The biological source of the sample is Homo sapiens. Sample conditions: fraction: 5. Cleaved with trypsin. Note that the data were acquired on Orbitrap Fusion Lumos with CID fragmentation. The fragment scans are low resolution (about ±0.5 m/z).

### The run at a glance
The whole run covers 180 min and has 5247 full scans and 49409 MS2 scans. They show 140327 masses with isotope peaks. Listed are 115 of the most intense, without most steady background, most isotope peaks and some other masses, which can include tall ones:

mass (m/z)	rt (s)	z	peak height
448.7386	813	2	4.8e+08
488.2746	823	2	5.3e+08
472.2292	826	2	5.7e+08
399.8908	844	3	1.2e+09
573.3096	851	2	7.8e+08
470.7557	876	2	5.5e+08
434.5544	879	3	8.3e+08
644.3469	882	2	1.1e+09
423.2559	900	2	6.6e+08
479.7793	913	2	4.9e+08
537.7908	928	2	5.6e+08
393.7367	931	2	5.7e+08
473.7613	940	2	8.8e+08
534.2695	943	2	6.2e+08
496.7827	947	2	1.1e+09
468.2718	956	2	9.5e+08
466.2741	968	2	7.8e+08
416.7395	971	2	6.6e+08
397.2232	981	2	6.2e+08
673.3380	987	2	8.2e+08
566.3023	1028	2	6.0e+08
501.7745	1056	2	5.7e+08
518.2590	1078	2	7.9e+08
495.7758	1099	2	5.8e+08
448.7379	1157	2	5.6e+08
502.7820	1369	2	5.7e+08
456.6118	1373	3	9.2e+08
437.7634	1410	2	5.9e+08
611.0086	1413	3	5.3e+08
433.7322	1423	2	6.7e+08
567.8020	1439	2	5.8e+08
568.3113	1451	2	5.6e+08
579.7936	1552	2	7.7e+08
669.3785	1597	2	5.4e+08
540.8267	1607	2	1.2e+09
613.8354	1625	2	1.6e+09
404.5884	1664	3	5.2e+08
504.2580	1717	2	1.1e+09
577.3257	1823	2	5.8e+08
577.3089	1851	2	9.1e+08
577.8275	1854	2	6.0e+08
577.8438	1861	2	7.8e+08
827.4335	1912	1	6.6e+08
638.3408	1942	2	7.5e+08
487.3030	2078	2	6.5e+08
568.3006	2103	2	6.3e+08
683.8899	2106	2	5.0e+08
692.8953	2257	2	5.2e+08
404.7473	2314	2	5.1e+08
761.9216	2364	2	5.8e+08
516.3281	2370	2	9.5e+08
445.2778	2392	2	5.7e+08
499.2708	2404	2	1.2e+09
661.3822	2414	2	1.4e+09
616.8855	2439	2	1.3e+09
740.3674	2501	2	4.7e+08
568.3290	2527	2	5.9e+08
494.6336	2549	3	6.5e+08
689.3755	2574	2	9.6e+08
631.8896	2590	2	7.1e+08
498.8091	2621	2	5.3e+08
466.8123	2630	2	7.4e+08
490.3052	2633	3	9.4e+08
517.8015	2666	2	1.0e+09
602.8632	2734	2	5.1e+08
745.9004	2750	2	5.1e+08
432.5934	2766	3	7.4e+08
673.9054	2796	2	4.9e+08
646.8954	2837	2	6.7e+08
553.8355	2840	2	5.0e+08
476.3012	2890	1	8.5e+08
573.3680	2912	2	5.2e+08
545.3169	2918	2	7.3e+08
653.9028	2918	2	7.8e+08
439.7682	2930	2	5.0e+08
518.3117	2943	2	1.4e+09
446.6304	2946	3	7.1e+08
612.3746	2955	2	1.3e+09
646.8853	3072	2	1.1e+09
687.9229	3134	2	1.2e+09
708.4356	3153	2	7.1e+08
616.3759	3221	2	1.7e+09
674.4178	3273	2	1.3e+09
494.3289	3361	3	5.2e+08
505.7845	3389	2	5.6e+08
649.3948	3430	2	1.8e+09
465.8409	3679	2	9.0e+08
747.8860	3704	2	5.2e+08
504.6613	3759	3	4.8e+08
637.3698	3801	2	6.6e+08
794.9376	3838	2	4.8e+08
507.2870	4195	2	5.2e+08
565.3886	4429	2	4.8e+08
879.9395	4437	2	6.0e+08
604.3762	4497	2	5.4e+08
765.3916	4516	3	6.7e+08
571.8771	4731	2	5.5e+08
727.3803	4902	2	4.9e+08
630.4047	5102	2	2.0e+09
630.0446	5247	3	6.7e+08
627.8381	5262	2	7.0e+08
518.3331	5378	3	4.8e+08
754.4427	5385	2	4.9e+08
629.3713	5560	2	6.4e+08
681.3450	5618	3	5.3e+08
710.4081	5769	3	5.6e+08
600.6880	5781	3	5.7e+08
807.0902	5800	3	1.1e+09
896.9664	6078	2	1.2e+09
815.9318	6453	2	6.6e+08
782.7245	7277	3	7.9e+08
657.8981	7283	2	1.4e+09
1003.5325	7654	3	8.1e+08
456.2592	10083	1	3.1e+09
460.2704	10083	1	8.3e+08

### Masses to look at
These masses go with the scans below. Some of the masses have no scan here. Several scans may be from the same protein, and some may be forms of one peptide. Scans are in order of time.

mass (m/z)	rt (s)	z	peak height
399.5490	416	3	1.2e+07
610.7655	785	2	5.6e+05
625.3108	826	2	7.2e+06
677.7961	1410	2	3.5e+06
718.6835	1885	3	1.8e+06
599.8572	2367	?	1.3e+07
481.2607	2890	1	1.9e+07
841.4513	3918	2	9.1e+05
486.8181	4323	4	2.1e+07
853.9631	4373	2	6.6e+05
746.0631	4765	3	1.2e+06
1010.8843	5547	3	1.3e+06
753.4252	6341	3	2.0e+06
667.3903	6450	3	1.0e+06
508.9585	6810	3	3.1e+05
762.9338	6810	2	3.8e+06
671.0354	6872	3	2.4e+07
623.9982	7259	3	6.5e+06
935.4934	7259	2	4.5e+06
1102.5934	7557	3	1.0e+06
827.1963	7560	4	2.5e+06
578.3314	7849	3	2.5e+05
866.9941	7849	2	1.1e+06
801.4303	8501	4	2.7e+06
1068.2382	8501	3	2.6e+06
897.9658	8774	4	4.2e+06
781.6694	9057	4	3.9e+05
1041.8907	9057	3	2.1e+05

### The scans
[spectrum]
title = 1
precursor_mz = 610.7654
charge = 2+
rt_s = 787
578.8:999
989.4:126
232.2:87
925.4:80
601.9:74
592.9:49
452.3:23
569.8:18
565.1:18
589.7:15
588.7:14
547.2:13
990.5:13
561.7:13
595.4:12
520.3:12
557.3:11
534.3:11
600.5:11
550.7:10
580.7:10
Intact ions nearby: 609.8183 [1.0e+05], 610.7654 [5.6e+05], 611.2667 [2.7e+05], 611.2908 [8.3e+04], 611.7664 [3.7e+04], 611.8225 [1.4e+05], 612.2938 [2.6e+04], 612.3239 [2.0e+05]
Interpretation: [TMT6plex]-SM[Oxidation]C[Carbamidomethyl]YSDGR (strong)
Matched peaks: 232.2 [y2]; 601.9 [precursor-H2O²⁺]; 989.4 [b6]; 990.5 [b6 13C]

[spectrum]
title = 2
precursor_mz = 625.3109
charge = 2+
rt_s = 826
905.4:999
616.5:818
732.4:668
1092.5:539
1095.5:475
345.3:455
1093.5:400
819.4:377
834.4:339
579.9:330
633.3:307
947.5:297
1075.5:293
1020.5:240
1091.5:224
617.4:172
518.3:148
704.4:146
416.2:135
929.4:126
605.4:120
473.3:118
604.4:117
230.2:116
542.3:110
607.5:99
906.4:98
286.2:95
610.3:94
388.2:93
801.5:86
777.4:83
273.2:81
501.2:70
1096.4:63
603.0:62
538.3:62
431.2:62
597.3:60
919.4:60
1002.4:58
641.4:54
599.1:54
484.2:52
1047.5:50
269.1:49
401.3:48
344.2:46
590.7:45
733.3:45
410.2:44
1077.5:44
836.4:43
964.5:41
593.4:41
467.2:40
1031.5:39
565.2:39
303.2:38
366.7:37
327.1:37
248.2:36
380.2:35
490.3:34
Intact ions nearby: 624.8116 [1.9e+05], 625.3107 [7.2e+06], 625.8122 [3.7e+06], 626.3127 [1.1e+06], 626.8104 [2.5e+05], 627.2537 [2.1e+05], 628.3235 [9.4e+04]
Interpretation: [TMT6plex]-DAGC[Carbamidomethyl]VSQQR (very strong)
Matched peaks: 286.2 [y2-NH3]; 303.2 [y2]; 345.3 [b1]; 388.2 [a2]; 416.2 [b2]; 431.2 [y3]; 473.3 [b3]; 501.2 [y4-NH3]; 518.3 [y4]; 616.5 [precursor-H2O²⁺]; 633.3 [b4]; 704.4 [a5]; 732.4 [b5]; 733.3 [b5 13C]; 777.4 [y6]; 801.5 [b6-H2O]; 819.4 [b6]; 834.4 [y7]; 905.4 [y8]; 906.4 [y8 13C]; 919.4 [a7]; 929.4 [b7-H2O]; 947.5 [b7]; 1047.5 [a8]; 1075.5 [b8]

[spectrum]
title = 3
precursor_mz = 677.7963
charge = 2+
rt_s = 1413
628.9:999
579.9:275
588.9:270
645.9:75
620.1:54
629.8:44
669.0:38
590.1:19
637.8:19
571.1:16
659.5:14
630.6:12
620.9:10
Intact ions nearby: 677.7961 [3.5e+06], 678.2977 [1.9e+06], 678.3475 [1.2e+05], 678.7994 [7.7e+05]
Interpretation: [TMT6plex]-RGFS[Phospho]ANS[Phospho]AR (strong)
Matched peaks: 628.9 [precursor-H3PO4²⁺]; 659.5 [b4-H3PO4]; 669.0 [precursor-H2O²⁺]

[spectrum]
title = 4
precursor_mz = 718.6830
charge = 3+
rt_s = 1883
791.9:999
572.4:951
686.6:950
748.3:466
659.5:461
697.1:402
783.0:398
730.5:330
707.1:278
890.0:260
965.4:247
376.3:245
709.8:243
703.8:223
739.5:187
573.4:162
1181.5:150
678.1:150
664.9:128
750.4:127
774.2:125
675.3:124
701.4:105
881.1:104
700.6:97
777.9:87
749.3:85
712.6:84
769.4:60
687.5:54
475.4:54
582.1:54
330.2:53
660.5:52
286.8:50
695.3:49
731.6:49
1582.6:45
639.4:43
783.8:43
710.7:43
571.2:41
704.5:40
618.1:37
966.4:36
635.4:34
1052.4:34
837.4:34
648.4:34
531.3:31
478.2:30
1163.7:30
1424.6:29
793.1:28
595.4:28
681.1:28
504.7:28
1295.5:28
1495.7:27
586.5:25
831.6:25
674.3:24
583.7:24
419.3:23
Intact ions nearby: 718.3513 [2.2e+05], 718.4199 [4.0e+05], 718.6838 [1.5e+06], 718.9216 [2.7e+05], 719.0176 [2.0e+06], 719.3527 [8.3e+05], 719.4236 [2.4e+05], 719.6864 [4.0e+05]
Interpretation: [TMT6plex]-SC[Carbamidomethyl]GTDSQSENEASPVK[TMT6plex] (very strong)
Matched peaks: 286.8 [y3²⁺]; 330.2 [y4²⁺]; 376.3 [y1]; 475.4 [y2]; 572.4 [y3]; 573.4 [y3 13C]; 586.5 [y9-H2O²⁺]; 595.4 [y9²⁺]; 635.4 [b4]; 639.4 [b10-H2O²⁺]; 648.4 [b10²⁺]; 659.5 [y4]; 660.5 [y4 13C]; 703.8 [b11-H2O²⁺]; 730.5 [y5]; 731.6 [y5 13C]; 739.5 [b12-H2O²⁺]; 748.3 [b12²⁺]; 750.4 [b5]; 783.0 [b13-H2O²⁺]; 791.9 [b13²⁺]; 837.4 [b6]; 881.1 [b15-H2O²⁺]; 890.0 [b15²⁺]; 965.4 [b7]; 966.4 [b7 13C]; 1052.4 [b8]; 1181.5 [b9]; 1295.5 [b10]; 1424.6 [b11]; 1495.7 [b12]; 1582.6 [b13]

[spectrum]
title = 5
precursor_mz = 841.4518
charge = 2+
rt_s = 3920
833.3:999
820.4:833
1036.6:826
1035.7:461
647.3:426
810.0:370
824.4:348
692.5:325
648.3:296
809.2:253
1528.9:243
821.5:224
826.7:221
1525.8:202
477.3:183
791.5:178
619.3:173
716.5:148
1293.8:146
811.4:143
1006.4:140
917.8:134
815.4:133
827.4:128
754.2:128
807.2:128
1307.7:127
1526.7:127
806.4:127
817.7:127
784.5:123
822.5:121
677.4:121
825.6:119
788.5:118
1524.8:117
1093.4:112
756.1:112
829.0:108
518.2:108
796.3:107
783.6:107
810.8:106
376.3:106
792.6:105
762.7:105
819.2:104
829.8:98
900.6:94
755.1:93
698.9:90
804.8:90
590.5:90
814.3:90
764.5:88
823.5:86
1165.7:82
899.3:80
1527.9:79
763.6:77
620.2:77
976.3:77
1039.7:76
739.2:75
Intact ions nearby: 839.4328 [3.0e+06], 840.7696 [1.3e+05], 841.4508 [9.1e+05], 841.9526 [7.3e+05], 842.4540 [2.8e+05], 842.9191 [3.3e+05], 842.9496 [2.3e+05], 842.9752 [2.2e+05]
Interpretation: [TMT6plex]-C[Carbamidomethyl]QEPFNSITK[TMT6plex] (very strong)
Matched peaks: 376.3 [y1]; 477.3 [y2]; 518.2 [b2]; 590.5 [y3]; 619.3 [a3]; 647.3 [b3]; 677.4 [y4]; 716.5 [a4]; 791.5 [y5]; 792.6 [y5 13C]; 833.3 [precursor-NH3²⁺]; 1035.7 [y7]

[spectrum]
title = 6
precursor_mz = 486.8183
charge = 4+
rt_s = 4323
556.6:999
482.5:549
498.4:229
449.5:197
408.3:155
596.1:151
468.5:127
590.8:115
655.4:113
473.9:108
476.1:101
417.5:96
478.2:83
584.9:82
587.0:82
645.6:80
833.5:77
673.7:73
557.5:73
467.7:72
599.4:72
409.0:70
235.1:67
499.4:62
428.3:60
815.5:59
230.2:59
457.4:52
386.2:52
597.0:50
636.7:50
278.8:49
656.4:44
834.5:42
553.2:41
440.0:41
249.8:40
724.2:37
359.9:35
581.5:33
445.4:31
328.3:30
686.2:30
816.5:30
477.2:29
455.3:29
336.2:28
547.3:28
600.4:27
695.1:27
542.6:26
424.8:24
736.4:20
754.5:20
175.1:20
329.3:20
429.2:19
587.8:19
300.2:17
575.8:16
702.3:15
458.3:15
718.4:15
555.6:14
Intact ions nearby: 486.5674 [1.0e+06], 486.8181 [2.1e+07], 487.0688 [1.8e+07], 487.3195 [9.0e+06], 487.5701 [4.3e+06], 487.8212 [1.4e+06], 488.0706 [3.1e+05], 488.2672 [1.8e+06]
Interpretation: [TMT6plex]-VVQVVK[TMT6plex]PHTPLIR (very strong)
Matched peaks: 408.3 [y7-H2O²⁺]; 417.5 [y7²⁺]; 428.3 [b2]; 429.2 [b2 13C]; 449.5 [b8³⁺]; 482.5 [precursor-H2O⁴⁺]; 498.4 [y4]; 499.4 [y4 13C]; 556.6 [b6²⁺]; 587.0 [y8-H2O²⁺]; 590.8 [b12³⁺]; 596.1 [y8²⁺ or b7-H2O²⁺]; 599.4 [y5]; 600.4 [y5 13C]; 645.6 [y9²⁺]; 655.4 [b4]; 656.4 [b4 13C]; 695.1 [y10²⁺]; 736.4 [y6]; 754.5 [b5]; 833.5 [y7]; 834.5 [y7 13C]

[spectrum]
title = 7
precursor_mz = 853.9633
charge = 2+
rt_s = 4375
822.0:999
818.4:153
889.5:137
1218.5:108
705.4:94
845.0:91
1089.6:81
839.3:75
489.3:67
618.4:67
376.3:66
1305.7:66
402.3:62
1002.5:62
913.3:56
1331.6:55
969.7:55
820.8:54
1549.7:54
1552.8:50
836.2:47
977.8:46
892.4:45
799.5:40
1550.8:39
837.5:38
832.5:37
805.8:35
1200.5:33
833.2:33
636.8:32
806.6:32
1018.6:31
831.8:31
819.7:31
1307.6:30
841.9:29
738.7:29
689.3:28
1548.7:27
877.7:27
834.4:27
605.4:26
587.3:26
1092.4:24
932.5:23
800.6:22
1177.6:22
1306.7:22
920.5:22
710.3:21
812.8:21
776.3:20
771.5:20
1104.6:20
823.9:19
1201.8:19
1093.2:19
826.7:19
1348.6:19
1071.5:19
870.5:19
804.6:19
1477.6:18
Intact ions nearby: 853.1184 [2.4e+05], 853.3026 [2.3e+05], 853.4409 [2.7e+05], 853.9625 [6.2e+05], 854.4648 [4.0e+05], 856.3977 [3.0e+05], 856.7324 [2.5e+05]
Interpretation: [TMT6plex]-GDSEAEALSEIK[TMT6plex] (very strong)
Matched peaks: 376.3 [y1]; 402.3 [b2]; 618.4 [y3]; 689.3 [b5]; 705.4 [y4]; 818.4 [b6]; 845.0 [precursor-H2O²⁺]; 889.5 [y6 or b7]; 1002.5 [b8]; 1018.6 [y7]; 1071.5 [b9-H2O]; 1089.6 [y8]; 1200.5 [b10-H2O]; 1218.5 [b10]; 1305.7 [y10]; 1306.7 [y10 13C]; 1331.6 [b11]

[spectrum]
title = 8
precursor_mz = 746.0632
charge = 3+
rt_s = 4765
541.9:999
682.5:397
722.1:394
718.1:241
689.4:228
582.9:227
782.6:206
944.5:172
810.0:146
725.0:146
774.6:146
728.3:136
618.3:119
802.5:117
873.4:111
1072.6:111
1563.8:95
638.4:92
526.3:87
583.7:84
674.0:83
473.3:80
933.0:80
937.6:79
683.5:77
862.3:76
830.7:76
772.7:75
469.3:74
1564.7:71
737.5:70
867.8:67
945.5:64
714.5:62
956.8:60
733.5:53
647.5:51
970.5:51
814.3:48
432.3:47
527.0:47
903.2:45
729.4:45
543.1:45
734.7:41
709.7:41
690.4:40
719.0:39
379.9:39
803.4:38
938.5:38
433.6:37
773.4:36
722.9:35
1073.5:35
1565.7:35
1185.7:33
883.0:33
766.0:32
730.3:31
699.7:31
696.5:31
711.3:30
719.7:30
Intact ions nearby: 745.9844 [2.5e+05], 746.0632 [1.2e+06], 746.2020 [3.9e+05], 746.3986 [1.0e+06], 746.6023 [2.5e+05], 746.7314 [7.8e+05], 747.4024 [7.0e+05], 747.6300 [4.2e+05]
Interpretation: [TMT6plex]-K[TMT6plex]QC[Trioxidation]ANLQAAIADAEQR (strong)
Matched peaks: 432.3 [y3]; 469.3 [b4²⁺]; 526.3 [b5²⁺]; 582.9 [b6²⁺]; 618.3 [y5]; 682.5 [b8²⁺]; 689.4 [y6]; 690.4 [y6 13C]; 718.1 [b9²⁺]; 774.6 [b10²⁺]; 802.5 [y7]; 803.4 [y7 13C]; 810.0 [b11²⁺]; 873.4 [y8]; 903.2 [b13²⁺]; 937.6 [b4]; 938.5 [b4 13C]; 944.5 [y9]; 945.5 [y9 13C]; 1072.6 [y10]; 1073.5 [y10 13C]; 1185.7 [y11]

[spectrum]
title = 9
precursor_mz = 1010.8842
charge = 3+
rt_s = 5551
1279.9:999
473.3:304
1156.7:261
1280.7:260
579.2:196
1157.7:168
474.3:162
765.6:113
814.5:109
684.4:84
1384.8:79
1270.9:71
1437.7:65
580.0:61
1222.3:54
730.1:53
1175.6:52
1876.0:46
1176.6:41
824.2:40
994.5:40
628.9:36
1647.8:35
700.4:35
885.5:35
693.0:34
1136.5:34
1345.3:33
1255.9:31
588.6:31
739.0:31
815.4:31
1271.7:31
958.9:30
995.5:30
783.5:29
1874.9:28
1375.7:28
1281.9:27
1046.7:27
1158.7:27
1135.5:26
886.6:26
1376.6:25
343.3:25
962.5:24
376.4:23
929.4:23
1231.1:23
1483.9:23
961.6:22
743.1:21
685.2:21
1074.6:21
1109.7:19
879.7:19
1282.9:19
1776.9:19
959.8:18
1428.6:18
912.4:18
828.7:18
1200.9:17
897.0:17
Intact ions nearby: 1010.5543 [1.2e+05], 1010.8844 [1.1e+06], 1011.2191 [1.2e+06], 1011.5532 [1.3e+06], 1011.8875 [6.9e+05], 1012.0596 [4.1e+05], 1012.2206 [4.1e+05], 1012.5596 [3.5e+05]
Interpretation: [TMT6plex]-LMPENPTYAETAVEVPNK[TMT6plex]DPK[TMT6plex] (very strong)
Matched peaks: 343.3 [b1]; 376.4 [y1]; 473.3 [y2]; 579.2 [y6²⁺]; 693.0 [y8²⁺]; 700.4 [b4]; 739.0 [b11²⁺]; 765.6 [b12-H2O²⁺]; 814.5 [b5]; 815.4 [b5 13C]; 994.5 [b7-H2O]; 1156.7 [y6]; 1157.7 [y6 13C]; 1175.6 [b8]; 1176.6 [b8 13C]; 1279.9 [b19²⁺]; 1375.7 [b10]; 1376.6 [b10 13C]; 1384.8 [y8]; 1483.9 [y9]; 1874.9 [b15]

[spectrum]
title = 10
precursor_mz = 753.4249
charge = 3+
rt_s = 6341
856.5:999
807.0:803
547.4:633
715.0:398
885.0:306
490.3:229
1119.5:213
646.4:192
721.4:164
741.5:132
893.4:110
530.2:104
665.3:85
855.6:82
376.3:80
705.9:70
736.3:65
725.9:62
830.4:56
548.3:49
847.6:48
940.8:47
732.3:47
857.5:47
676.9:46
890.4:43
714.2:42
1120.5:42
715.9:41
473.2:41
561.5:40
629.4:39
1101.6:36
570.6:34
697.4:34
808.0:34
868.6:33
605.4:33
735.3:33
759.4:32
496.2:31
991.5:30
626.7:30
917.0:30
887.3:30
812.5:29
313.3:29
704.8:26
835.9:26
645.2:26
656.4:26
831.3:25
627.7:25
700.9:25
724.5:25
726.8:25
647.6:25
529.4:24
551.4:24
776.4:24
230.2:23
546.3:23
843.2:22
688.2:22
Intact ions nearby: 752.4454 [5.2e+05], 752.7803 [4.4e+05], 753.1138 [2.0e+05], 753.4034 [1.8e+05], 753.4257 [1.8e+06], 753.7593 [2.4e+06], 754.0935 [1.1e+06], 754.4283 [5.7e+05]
Interpretation: [TMT6plex]-VSEESETQPLVALVGNK[TMT6plex] (very strong)
Matched peaks: 376.3 [y1]; 490.3 [y2]; 529.4 [y3-H2O]; 530.2 [y3-NH3]; 547.4 [y3]; 548.3 [y3 13C]; 629.4 [y4-NH3]; 646.4 [y4]; 665.3 [b10²⁺]; 715.0 [b11²⁺]; 741.5 [b12-H2O²⁺ or y5-H2O]; 807.0 [b13²⁺]; 812.5 [y6-H2O]; 856.5 [b14²⁺]; 885.0 [b15²⁺]; 890.4 [b6]; 991.5 [b7]; 1101.6 [b8-H2O]; 1119.5 [b8]; 1120.5 [b8 13C]

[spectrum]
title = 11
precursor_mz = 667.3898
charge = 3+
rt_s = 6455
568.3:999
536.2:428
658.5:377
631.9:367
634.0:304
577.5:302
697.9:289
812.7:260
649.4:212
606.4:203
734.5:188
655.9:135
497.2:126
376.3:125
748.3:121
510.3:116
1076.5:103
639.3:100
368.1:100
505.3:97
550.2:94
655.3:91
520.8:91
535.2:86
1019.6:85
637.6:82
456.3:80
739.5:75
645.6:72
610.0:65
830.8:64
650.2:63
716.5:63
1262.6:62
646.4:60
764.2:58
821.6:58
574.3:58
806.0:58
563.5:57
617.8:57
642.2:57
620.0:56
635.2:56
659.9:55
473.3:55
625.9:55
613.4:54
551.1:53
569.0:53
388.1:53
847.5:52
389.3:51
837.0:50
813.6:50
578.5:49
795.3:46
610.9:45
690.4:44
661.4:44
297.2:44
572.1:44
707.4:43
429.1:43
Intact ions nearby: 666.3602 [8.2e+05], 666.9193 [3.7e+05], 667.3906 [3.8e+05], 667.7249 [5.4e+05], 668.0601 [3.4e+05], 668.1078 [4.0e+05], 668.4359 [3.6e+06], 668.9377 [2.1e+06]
Interpretation: [TMT6plex]-VFHIANELLQTEK[TMT6plex] (very strong)
Matched peaks: 368.1 [y4²⁺]; 376.3 [y1]; 456.3 [b6²⁺]; 505.3 [y2]; 520.8 [b7²⁺]; 536.2 [y7-H2O²⁺]; 568.3 [b8-H2O²⁺]; 577.5 [b8²⁺]; 606.4 [y3]; 613.4 [b3]; 634.0 [b9²⁺]; 637.6 [y9²⁺]; 697.9 [b10²⁺]; 716.5 [y4-H2O]; 734.5 [y4]; 748.3 [b11²⁺]; 812.7 [b12²⁺]; 847.5 [y5]

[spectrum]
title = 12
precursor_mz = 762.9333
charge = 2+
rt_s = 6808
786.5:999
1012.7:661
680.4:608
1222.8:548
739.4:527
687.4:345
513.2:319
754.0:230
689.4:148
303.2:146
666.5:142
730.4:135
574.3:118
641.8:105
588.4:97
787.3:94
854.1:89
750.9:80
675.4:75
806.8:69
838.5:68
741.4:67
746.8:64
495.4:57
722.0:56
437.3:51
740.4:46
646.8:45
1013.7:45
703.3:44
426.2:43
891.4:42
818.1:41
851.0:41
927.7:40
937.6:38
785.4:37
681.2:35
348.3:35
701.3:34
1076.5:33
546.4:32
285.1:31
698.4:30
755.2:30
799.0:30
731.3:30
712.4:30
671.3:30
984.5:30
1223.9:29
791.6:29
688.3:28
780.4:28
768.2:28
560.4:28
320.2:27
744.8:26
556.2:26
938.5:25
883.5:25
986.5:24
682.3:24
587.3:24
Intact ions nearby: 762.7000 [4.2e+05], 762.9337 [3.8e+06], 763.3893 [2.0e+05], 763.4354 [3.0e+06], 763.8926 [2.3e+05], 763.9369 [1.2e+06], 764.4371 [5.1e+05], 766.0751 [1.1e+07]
Interpretation: [TMT6plex]-GTSIVVPEPLHF (very strong)
Matched peaks: 285.1 [y2-H2O]; 303.2 [y2]; 495.4 [y4-H2O]; 513.2 [y4]; 560.4 [a4]; 588.4 [b4]; 680.4 [b11²⁺]; 687.4 [b5]; 688.3 [b5 13C]; 739.4 [y6]; 740.4 [y6 13C]; 754.0 [precursor-H2O²⁺]; 786.5 [b6]; 787.3 [b6 13C]; 838.5 [y7]; 937.6 [y8]; 938.5 [y8 13C]; 1012.7 [b8]; 1013.7 [b8 13C]; 1222.8 [b10]; 1223.9 [b10 13C]

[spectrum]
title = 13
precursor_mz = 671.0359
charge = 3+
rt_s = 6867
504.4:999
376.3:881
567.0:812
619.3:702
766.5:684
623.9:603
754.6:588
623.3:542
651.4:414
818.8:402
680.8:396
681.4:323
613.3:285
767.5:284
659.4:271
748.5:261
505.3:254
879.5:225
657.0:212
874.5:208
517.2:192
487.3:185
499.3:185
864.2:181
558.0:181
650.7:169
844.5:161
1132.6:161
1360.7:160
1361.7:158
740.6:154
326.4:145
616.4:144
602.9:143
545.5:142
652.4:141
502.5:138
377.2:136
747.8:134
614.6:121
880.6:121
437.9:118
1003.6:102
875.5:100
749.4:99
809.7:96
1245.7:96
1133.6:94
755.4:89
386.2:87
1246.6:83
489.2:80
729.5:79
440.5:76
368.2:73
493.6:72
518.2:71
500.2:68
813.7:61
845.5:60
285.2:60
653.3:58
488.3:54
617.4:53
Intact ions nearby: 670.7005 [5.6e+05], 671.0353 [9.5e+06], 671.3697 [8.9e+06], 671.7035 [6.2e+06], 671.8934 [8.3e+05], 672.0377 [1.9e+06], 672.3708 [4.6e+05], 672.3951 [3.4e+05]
Interpretation: [TMT6plex]-STLVGTY[Phospho]TINYLK[TMT6plex] (weak)
Matched peaks: 376.3 [y1]; 377.2 [y1 13C]; 440.5 [y5²⁺]; 489.2 [y2]; 558.0 [b8-H2O²⁺]; 567.0 [b8²⁺]; 614.6 [b9-H2O²⁺]; 623.3 [b9²⁺]; 659.4 [a5]; 680.8 [b10²⁺]; 748.5 [y4-H2O]; 749.4 [y4-H2O 13C]; 766.5 [y4]; 767.5 [y4 13C]; 809.7 [b12-H2O²⁺]; 818.8 [b12²⁺]; 879.5 [y5]; 880.6 [y5 13C]; 1132.6 [b8]; 1133.6 [b8 13C]; 1245.7 [b9]; 1246.6 [b9 13C]

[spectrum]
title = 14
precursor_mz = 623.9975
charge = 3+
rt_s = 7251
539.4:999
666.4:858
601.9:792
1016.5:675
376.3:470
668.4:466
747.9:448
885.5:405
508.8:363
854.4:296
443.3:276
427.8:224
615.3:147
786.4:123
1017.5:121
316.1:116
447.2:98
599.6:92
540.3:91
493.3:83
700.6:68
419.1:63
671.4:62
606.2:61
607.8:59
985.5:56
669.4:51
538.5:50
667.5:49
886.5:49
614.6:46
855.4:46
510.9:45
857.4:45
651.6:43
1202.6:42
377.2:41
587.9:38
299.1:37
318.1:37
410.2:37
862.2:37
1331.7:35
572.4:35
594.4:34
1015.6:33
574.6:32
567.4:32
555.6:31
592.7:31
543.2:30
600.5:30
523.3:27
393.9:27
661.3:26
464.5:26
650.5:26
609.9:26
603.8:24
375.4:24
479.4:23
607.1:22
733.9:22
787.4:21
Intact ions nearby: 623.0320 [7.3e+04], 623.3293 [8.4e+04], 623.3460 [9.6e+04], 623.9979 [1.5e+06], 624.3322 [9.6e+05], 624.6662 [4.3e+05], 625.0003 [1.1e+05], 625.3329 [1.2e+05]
Interpretation: [TMT6plex]-GDGLVDVMWEYK[TMT6plex] (very strong)
Matched peaks: 376.3 [y1]; 377.2 [y1 13C]; 393.9 [b6²⁺]; 427.8 [y4²⁺]; 443.3 [b7²⁺]; 493.3 [y5²⁺]; 508.8 [b8²⁺]; 539.4 [y2]; 540.3 [y2 13C]; 572.4 [b4]; 601.9 [b9²⁺]; 666.4 [b10²⁺]; 668.4 [y3]; 669.4 [y3 13C]; 671.4 [b5]; 747.9 [b11²⁺]; 786.4 [b6]; 787.4 [b6 13C]; 854.4 [y4]; 855.4 [y4 13C]; 885.5 [b7]; 886.5 [b7 13C]; 985.5 [y5]; 1016.5 [b8]; 1017.5 [b8 13C]; 1202.6 [b9]; 1331.7 [b10]

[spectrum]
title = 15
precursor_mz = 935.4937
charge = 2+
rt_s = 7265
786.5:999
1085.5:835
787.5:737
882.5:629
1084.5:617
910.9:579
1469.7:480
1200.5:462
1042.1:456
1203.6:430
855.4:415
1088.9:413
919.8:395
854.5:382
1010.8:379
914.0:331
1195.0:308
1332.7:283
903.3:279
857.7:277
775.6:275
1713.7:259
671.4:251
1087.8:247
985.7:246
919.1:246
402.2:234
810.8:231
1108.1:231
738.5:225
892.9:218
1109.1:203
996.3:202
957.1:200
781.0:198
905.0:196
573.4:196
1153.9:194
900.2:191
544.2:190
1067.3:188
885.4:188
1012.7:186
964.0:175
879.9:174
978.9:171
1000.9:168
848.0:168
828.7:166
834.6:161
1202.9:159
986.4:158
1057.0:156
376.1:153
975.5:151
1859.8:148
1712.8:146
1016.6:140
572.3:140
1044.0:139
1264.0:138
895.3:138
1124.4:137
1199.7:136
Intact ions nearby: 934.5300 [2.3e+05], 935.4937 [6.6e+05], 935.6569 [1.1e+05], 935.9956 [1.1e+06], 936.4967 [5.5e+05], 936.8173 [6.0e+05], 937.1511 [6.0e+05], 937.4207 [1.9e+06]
The same neutral mass as scan 14, at another charge and at about the same time. Shared peaks include scan 14's b4, b5, b6, b7, b8, y4 and y5.
Interpretation: [TMT6plex]-GDGLVDVMWEYK[TMT6plex] (very strong)
Matched peaks: 402.2 [b2]; 544.2 [a4]; 572.3 [b4]; 671.4 [b5]; 786.5 [b6]; 854.5 [y4]; 885.4 [b7]; 985.7 [y5]; 1016.6 [b8]; 1084.5 [y6]; 1199.7 [y7]

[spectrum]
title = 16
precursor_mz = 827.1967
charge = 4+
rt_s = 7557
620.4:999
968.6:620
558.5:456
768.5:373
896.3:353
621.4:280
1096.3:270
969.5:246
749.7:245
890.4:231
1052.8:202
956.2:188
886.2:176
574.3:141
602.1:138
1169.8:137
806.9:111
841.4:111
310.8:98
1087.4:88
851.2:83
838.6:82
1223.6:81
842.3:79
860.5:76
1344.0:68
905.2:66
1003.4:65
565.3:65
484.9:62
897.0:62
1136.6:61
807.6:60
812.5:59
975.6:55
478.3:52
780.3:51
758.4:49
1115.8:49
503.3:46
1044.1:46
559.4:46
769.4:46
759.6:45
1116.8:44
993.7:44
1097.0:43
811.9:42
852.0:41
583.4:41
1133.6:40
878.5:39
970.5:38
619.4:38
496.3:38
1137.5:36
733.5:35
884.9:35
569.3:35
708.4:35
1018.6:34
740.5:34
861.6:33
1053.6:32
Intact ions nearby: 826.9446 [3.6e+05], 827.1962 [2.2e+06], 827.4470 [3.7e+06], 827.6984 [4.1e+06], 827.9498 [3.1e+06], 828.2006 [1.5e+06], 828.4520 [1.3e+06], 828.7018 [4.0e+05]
Interpretation: [TMT6plex]-DSAAPSPIPGADNLSADPVVSPPTSIPFK[TMT6plex] (strong)
Matched peaks: 310.8 [y3²⁺]; 503.3 [b3]; 558.5 [y8²⁺]; 574.3 [b4]; 602.1 [y9²⁺]; 620.4 [y3]; 621.4 [y3 13C]; 733.5 [y4]; 749.7 [y12²⁺]; 758.4 [b6]; 768.5 [b14²⁺]; 806.9 [y13²⁺]; 838.6 [b16-H2O²⁺]; 886.2 [y15²⁺]; 905.2 [b17²⁺]; 968.6 [b8]; 969.5 [b8 13C]; 1018.6 [y7]; 1052.8 [b20²⁺]; 1087.4 [b21-H2O²⁺]; 1096.3 [b21²⁺]; 1115.8 [y8]; 1169.8 [y21²⁺]

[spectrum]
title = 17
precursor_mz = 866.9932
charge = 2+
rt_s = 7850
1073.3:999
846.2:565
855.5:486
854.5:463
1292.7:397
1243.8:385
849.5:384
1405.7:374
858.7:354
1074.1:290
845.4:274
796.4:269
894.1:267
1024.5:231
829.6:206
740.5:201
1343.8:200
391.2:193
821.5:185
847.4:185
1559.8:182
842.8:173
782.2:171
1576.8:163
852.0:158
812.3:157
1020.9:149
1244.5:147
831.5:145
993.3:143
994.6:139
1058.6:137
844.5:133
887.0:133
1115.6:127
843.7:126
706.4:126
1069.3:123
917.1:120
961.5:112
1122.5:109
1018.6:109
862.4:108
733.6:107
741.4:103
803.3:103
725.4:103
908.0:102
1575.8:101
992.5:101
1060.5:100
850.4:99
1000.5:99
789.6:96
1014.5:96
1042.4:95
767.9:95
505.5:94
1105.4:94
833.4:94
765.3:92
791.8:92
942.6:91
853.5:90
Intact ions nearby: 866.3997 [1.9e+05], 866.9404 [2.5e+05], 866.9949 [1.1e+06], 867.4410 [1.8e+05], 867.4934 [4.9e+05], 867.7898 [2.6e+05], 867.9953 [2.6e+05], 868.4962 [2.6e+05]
Interpretation: [TMT6plex]-VIGLQIFNIDTDR (weak)
Matched peaks: 391.2 [y3]; 733.6 [y6]; 740.5 [b5]; 741.4 [b5 13C]; 853.5 [b6]; 862.4 [y7-H2O]; 993.3 [y8]; 1000.5 [b7]

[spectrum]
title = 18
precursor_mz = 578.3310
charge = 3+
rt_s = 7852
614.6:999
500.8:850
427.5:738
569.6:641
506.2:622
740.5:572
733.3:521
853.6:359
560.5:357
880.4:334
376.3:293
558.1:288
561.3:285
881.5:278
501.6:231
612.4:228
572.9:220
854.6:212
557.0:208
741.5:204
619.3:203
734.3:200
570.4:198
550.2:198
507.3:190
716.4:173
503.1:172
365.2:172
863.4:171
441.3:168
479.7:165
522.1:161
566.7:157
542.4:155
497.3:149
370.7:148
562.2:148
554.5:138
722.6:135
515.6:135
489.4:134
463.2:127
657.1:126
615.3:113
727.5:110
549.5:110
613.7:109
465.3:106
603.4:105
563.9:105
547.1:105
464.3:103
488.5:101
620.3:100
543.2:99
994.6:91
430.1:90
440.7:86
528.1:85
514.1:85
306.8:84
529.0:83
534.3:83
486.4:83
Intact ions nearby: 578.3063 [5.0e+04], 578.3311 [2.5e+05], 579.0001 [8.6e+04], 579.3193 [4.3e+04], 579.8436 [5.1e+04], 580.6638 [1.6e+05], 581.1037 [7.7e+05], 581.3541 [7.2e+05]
Interpretation: [TMT6plex]-VIGLQIFNIDTDR (very strong)
Matched peaks: 427.5 [b6²⁺]; 440.7 [y7²⁺]; 497.3 [y8²⁺]; 500.8 [b7²⁺]; 506.2 [y4]; 507.3 [y4 13C]; 558.1 [b8²⁺]; 612.4 [b4]; 614.6 [b9²⁺]; 619.3 [y5]; 620.3 [y5 13C]; 722.6 [b11²⁺ or b5-H2O]; 733.3 [y6]; 734.3 [y6 13C]; 740.5 [b5]; 741.5 [b5 13C]; 853.6 [b6]; 854.6 [b6 13C]; 880.4 [y7]

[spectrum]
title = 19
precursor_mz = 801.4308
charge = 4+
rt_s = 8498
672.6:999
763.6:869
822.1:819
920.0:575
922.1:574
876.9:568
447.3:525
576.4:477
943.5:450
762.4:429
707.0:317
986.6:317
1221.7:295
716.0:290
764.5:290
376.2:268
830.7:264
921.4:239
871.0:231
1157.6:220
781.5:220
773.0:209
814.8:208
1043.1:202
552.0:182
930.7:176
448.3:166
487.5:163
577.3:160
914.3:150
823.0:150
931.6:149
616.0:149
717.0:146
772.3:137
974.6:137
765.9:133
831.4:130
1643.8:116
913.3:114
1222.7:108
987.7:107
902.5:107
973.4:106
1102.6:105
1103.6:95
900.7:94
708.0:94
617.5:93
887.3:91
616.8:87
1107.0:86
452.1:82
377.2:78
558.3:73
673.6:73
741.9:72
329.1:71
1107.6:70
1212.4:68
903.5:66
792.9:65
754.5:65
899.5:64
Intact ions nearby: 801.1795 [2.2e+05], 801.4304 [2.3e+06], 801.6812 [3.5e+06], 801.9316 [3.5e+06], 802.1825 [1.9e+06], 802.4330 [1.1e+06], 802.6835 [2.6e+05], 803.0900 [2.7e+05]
Interpretation: [TMT6plex]-VSTDQAAAEQLSLVQAELQTQWEAK[TMT6plex] (very strong)
Matched peaks: 329.1 [b1]; 376.2 [y1]; 377.2 [y1 13C]; 447.3 [y2]; 448.3 [y2 13C]; 558.3 [y3-H2O]; 576.4 [y3]; 577.3 [y3 13C]; 616.0 [b10²⁺]; 672.6 [b11²⁺]; 707.0 [b12-H2O²⁺]; 716.0 [b12²⁺]; 762.4 [y4]; 763.6 [b13-H2O²⁺]; 822.1 [b14²⁺]; 830.7 [y12²⁺]; 876.9 [b15-H2O²⁺]; 887.3 [y13²⁺]; 902.5 [b7]; 903.5 [b7 13C]; 921.4 [b16²⁺ or y14-H2O²⁺]; 930.7 [y14²⁺]; 973.4 [b8]; 974.6 [y6-NH3]; 1102.6 [b9]; 1157.6 [b20²⁺]

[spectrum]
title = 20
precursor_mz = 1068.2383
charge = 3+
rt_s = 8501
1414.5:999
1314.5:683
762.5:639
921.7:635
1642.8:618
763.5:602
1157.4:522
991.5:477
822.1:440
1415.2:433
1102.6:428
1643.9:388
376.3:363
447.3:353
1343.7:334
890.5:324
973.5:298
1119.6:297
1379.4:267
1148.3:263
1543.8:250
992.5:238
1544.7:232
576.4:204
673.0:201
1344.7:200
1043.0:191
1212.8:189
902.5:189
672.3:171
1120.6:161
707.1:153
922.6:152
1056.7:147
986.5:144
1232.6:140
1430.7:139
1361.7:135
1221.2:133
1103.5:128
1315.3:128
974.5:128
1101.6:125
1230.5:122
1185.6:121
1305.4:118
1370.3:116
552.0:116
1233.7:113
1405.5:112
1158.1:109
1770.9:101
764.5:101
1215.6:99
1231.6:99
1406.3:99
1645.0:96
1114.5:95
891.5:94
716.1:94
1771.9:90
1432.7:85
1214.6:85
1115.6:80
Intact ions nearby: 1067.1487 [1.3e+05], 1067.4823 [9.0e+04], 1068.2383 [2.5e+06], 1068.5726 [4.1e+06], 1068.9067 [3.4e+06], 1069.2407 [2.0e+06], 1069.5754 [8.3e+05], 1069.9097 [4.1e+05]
Same neutral mass as scan 19, at another charge and at about the same time. Recurring here: scan 19's b9, b12²⁺, b14²⁺, b20²⁺, y1, y2, y3 and y4.
Interpretation: [TMT6plex]-VSTDQAAAEQLSLVQAELQTQWEAK[TMT6plex] (very strong)
Matched peaks: 376.3 [y1]; 447.3 [y2]; 576.4 [y3]; 707.1 [b12-H2O²⁺]; 716.1 [b12²⁺]; 762.5 [y4]; 822.1 [b14²⁺]; 890.5 [y5]; 891.5 [y5 13C]; 902.5 [b7]; 921.7 [b16²⁺]; 973.5 [b8]; 986.5 [b17²⁺]; 991.5 [y6]; 992.5 [y6 13C]; 1101.6 [y7-H2O]; 1102.6 [b9]; 1103.5 [b9 13C]; 1119.6 [y7]; 1120.6 [y7 13C]; 1148.3 [b20-H2O²⁺]; 1157.4 [b20²⁺]; 1214.6 [y8-H2O]; 1215.6 [y8-NH3]; 1221.2 [b21²⁺]; 1230.5 [b10]; 1231.6 [b10 13C]; 1232.6 [y8]; 1233.7 [y8 13C]; 1305.4 [b22-H2O²⁺]; 1314.5 [b22²⁺]; 1343.7 [b11 or y22²⁺]; 1361.7 [y9]; 1414.5 [b24²⁺]; 1430.7 [b12]; 1432.7 [y10]; 1543.8 [b13]; 1544.7 [b13 13C]; 1642.8 [b14]; 1643.9 [b14 13C]; 1770.9 [b15]; 1771.9 [b15 13C]

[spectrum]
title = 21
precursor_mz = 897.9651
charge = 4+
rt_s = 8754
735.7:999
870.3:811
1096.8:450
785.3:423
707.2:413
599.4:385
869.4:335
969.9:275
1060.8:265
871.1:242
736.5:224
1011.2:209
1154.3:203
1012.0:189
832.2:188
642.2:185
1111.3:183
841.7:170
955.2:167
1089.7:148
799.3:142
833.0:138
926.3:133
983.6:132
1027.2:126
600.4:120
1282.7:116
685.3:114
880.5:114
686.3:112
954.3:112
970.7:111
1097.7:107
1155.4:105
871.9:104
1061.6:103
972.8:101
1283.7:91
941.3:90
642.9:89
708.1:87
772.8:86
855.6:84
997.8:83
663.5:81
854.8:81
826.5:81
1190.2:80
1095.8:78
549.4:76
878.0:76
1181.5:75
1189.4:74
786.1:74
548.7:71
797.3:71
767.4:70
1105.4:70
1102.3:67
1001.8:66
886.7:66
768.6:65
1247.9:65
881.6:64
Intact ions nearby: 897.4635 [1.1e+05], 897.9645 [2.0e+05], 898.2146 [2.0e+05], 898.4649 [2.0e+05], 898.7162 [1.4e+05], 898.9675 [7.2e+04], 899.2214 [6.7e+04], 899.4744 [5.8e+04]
Interpretation: [TMT6plex]-QLQPASELWSS[Phospho]DGAAGLVGSLQEVTIHEK[TMT6plex] (moderate) / [TMT6plex]-QLQPASELWS[Phospho]SDGAAGLVGSLQEVTIHEK[TMT6plex] (very weak)
Matched peaks (top candidate): 599.4 [b3]; 600.4 [b3 13C]; 663.5 [y9²⁺]; 707.2 [y10²⁺]; 735.7 [y11²⁺]; 767.4 [b5]; 785.3 [y12²⁺]; 841.7 [b14-H3PO4²⁺ or y13²⁺]; 870.3 [y14²⁺]; 926.3 [b15²⁺]; 941.3 [y16²⁺]; 969.9 [y17²⁺]; 983.6 [b7]; 997.8 [y26³⁺]; 1011.2 [b17²⁺]; 1027.2 [y18²⁺]; 1060.8 [b18²⁺]; 1096.8 [b8]; 1097.7 [b8 13C]; 1105.4 [y20-H3PO4²⁺]; 1154.3 [y20²⁺]; 1189.4 [b21²⁺]; 1282.7 [b9]; 1283.7 [b9 13C]

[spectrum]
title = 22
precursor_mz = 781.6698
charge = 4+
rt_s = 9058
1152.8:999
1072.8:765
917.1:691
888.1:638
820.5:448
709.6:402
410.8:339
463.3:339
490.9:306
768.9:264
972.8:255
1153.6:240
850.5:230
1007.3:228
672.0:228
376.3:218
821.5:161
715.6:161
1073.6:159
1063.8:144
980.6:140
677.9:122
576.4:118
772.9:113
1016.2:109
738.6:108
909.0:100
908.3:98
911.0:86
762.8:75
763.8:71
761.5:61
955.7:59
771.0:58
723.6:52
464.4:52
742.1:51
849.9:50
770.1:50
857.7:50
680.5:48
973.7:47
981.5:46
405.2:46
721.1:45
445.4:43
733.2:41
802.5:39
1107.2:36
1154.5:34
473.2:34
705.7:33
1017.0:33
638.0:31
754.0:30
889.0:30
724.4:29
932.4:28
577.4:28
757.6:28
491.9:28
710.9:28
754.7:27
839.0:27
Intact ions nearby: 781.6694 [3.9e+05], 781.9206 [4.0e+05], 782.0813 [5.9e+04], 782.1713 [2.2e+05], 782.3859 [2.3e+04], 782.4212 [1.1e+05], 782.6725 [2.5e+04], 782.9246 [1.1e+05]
Interpretation: [TMT6plex]-ESFFPLTEGNLHTIQSLC[Carbamidomethyl]PFLSK[TMT6plex] (very strong)
Matched peaks: 376.3 [y1]; 410.8 [y5²⁺]; 445.4 [y2-H2O]; 463.3 [y2]; 464.4 [y2 13C]; 490.9 [y6²⁺]; 576.4 [y3]; 577.4 [y3 13C]; 802.5 [y5-H2O]; 820.5 [y5]; 821.5 [y5 13C]; 972.8 [y15²⁺ or b15²⁺]; 980.6 [y6]; 981.5 [y6 13C]; 1007.3 [b16-H2O²⁺]; 1016.2 [b16²⁺]; 1063.8 [b17-H2O²⁺]; 1072.8 [b17²⁺]; 1152.8 [b18²⁺]

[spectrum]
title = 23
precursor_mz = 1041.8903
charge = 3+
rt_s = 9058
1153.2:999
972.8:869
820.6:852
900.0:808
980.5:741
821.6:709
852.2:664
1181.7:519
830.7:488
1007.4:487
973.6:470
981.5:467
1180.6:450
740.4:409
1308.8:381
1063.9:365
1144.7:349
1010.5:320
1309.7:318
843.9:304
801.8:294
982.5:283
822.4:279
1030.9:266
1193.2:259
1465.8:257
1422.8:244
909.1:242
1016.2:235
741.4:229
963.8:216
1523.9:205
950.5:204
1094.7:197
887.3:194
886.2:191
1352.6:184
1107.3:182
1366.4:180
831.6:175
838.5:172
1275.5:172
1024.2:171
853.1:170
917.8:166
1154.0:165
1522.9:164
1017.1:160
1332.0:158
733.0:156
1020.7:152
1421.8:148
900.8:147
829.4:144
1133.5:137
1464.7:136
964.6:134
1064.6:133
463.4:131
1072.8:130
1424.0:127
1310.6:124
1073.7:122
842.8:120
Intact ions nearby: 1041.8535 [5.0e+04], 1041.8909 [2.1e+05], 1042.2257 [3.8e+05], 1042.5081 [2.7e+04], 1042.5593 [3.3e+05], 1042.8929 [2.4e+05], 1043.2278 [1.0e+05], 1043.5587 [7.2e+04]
Same neutral mass as scan 22, in a different charge state and at about the same time. Shared peaks include that scan's b16²⁺, b17²⁺, y2, y5 and y6.
Interpretation: [TMT6plex]-ESFFPLTEGNLHTIQSLC[Carbamidomethyl]PFLSK[TMT6plex] (very strong)
Matched peaks: 463.4 [y2]; 733.0 [b11²⁺]; 740.4 [b4]; 741.4 [b4 13C]; 820.6 [y5]; 830.7 [y12²⁺]; 852.2 [b13²⁺]; 887.3 [y13²⁺]; 950.5 [b6]; 972.8 [y15²⁺ or b15²⁺]; 980.5 [y6]; 981.5 [y6 13C]; 1016.2 [b16²⁺]; 1072.8 [b17²⁺]; 1180.6 [y8 or b8]; 1308.8 [y9]; 1309.7 [y9 13C]; 1421.8 [y10]; 1464.7 [b11]; 1522.9 [y11]

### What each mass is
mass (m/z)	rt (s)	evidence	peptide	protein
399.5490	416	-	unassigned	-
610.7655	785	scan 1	[TMT6plex]-SM[Oxidation]C[Carbamidomethyl]YSDGR	CDCA2
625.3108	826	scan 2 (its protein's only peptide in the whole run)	[TMT6plex]-DAGC[Carbamidomethyl]VSQQR	MTO1 (rests on one peptide)
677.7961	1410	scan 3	[TMT6plex]-RGFS[Phospho]ANS[Phospho]AR	KRT6A (or a close relative)
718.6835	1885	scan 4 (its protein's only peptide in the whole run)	[TMT6plex]-SC[Carbamidomethyl]GTDSQSENEASPVK[TMT6plex]	ZFAND3 (rests on one peptide)
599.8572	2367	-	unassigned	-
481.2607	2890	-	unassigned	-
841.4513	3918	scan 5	[TMT6plex]-C[Carbamidomethyl]QEPFNSITK[TMT6plex]	FGD1
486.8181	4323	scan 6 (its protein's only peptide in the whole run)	[TMT6plex]-VVQVVK[TMT6plex]PHTPLIR	KGD4 (rests on one peptide)
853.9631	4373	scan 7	[TMT6plex]-GDSEAEALSEIK[TMT6plex]	FKBP15
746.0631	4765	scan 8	[TMT6plex]-K[TMT6plex]QC[Trioxidation]ANLQAAIADAEQR	KRT6A (or a close relative)
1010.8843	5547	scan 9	[TMT6plex]-LMPENPTYAETAVEVPNK[TMT6plex]DPK[TMT6plex]	LTN1
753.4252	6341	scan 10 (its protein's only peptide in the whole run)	[TMT6plex]-VSEESETQPLVALVGNK[TMT6plex]	RAB28 (rests on one peptide)
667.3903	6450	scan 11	[TMT6plex]-VFHIANELLQTEK[TMT6plex]	FGD1
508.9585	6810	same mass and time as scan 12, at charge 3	[TMT6plex]-GTSIVVPEPLHF	UFSP2
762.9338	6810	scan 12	[TMT6plex]-GTSIVVPEPLHF	UFSP2
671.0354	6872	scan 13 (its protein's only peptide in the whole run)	[TMT6plex]-STLVGTY[Phospho]TINYLK[TMT6plex] (uncertain)	FER1L6, if the peptide is right (rests on one peptide)
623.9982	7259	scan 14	[TMT6plex]-GDGLVDVMWEYK[TMT6plex]	CD2BP2
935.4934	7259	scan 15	[TMT6plex]-GDGLVDVMWEYK[TMT6plex]	CD2BP2
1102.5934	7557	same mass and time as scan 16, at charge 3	[TMT6plex]-DSAAPSPIPGADNLSADPVVSPPTSIPFK[TMT6plex]	FKBP15
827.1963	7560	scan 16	[TMT6plex]-DSAAPSPIPGADNLSADPVVSPPTSIPFK[TMT6plex]	FKBP15
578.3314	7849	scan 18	[TMT6plex]-VIGLQIFNIDTDR	CDCA2
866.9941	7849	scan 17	[TMT6plex]-VIGLQIFNIDTDR (uncertain)	CDCA2, if the peptide is right
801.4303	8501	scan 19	[TMT6plex]-VSTDQAAAEQLSLVQAELQTQWEAK[TMT6plex]	FKBP15
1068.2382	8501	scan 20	[TMT6plex]-VSTDQAAAEQLSLVQAELQTQWEAK[TMT6plex]	FKBP15
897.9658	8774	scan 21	[TMT6plex]-QLQPASELWSS[Phospho]DGAAGLVGSLQEVTIHEK[TMT6plex] (site uncertain)	ANAPC1
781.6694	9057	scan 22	[TMT6plex]-ESFFPLTEGNLHTIQSLC[Carbamidomethyl]PFLSK[TMT6plex]	LTN1
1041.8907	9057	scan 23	[TMT6plex]-ESFFPLTEGNLHTIQSLC[Carbamidomethyl]PFLSK[TMT6plex]	LTN1

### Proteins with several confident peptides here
- Scans 1 and 18: 2 peptides of Cell division cycle-associated protein 2 (CDCA2, Q69YH5). These scans cover residues 221-233 and 833-840 of its 1023 residues. Scan 17 may belong here too.
- Scans 3 and 8: 2 peptides of Keratin, type II cytoskeletal 6A (KRT6A, P02538). These scans cover residues 16-24 and 400-415 of its 564 residues. Each could also come from a close relative.
- Scans 5 and 11: 2 peptides of FYVE, RhoGEF and PH domain-containing protein 1 (FGD1, P98174). These scans cover residues 374-386 and 739-748 of its 961 residues.
- Scans 7, 16, 19 and 20: 3 peptides of FK506-binding protein 15 (FKBP15, Q5T1M5). These scans cover residues 306-334, 784-808 and 1010-1021 of its 1219 residues.
- Scans 9, 22 and 23: 2 peptides of E3 ubiquitin-protein ligase listerin (LTN1, O94822). These scans cover residues 1114-1136 and 1519-1539 of its 1766 residues.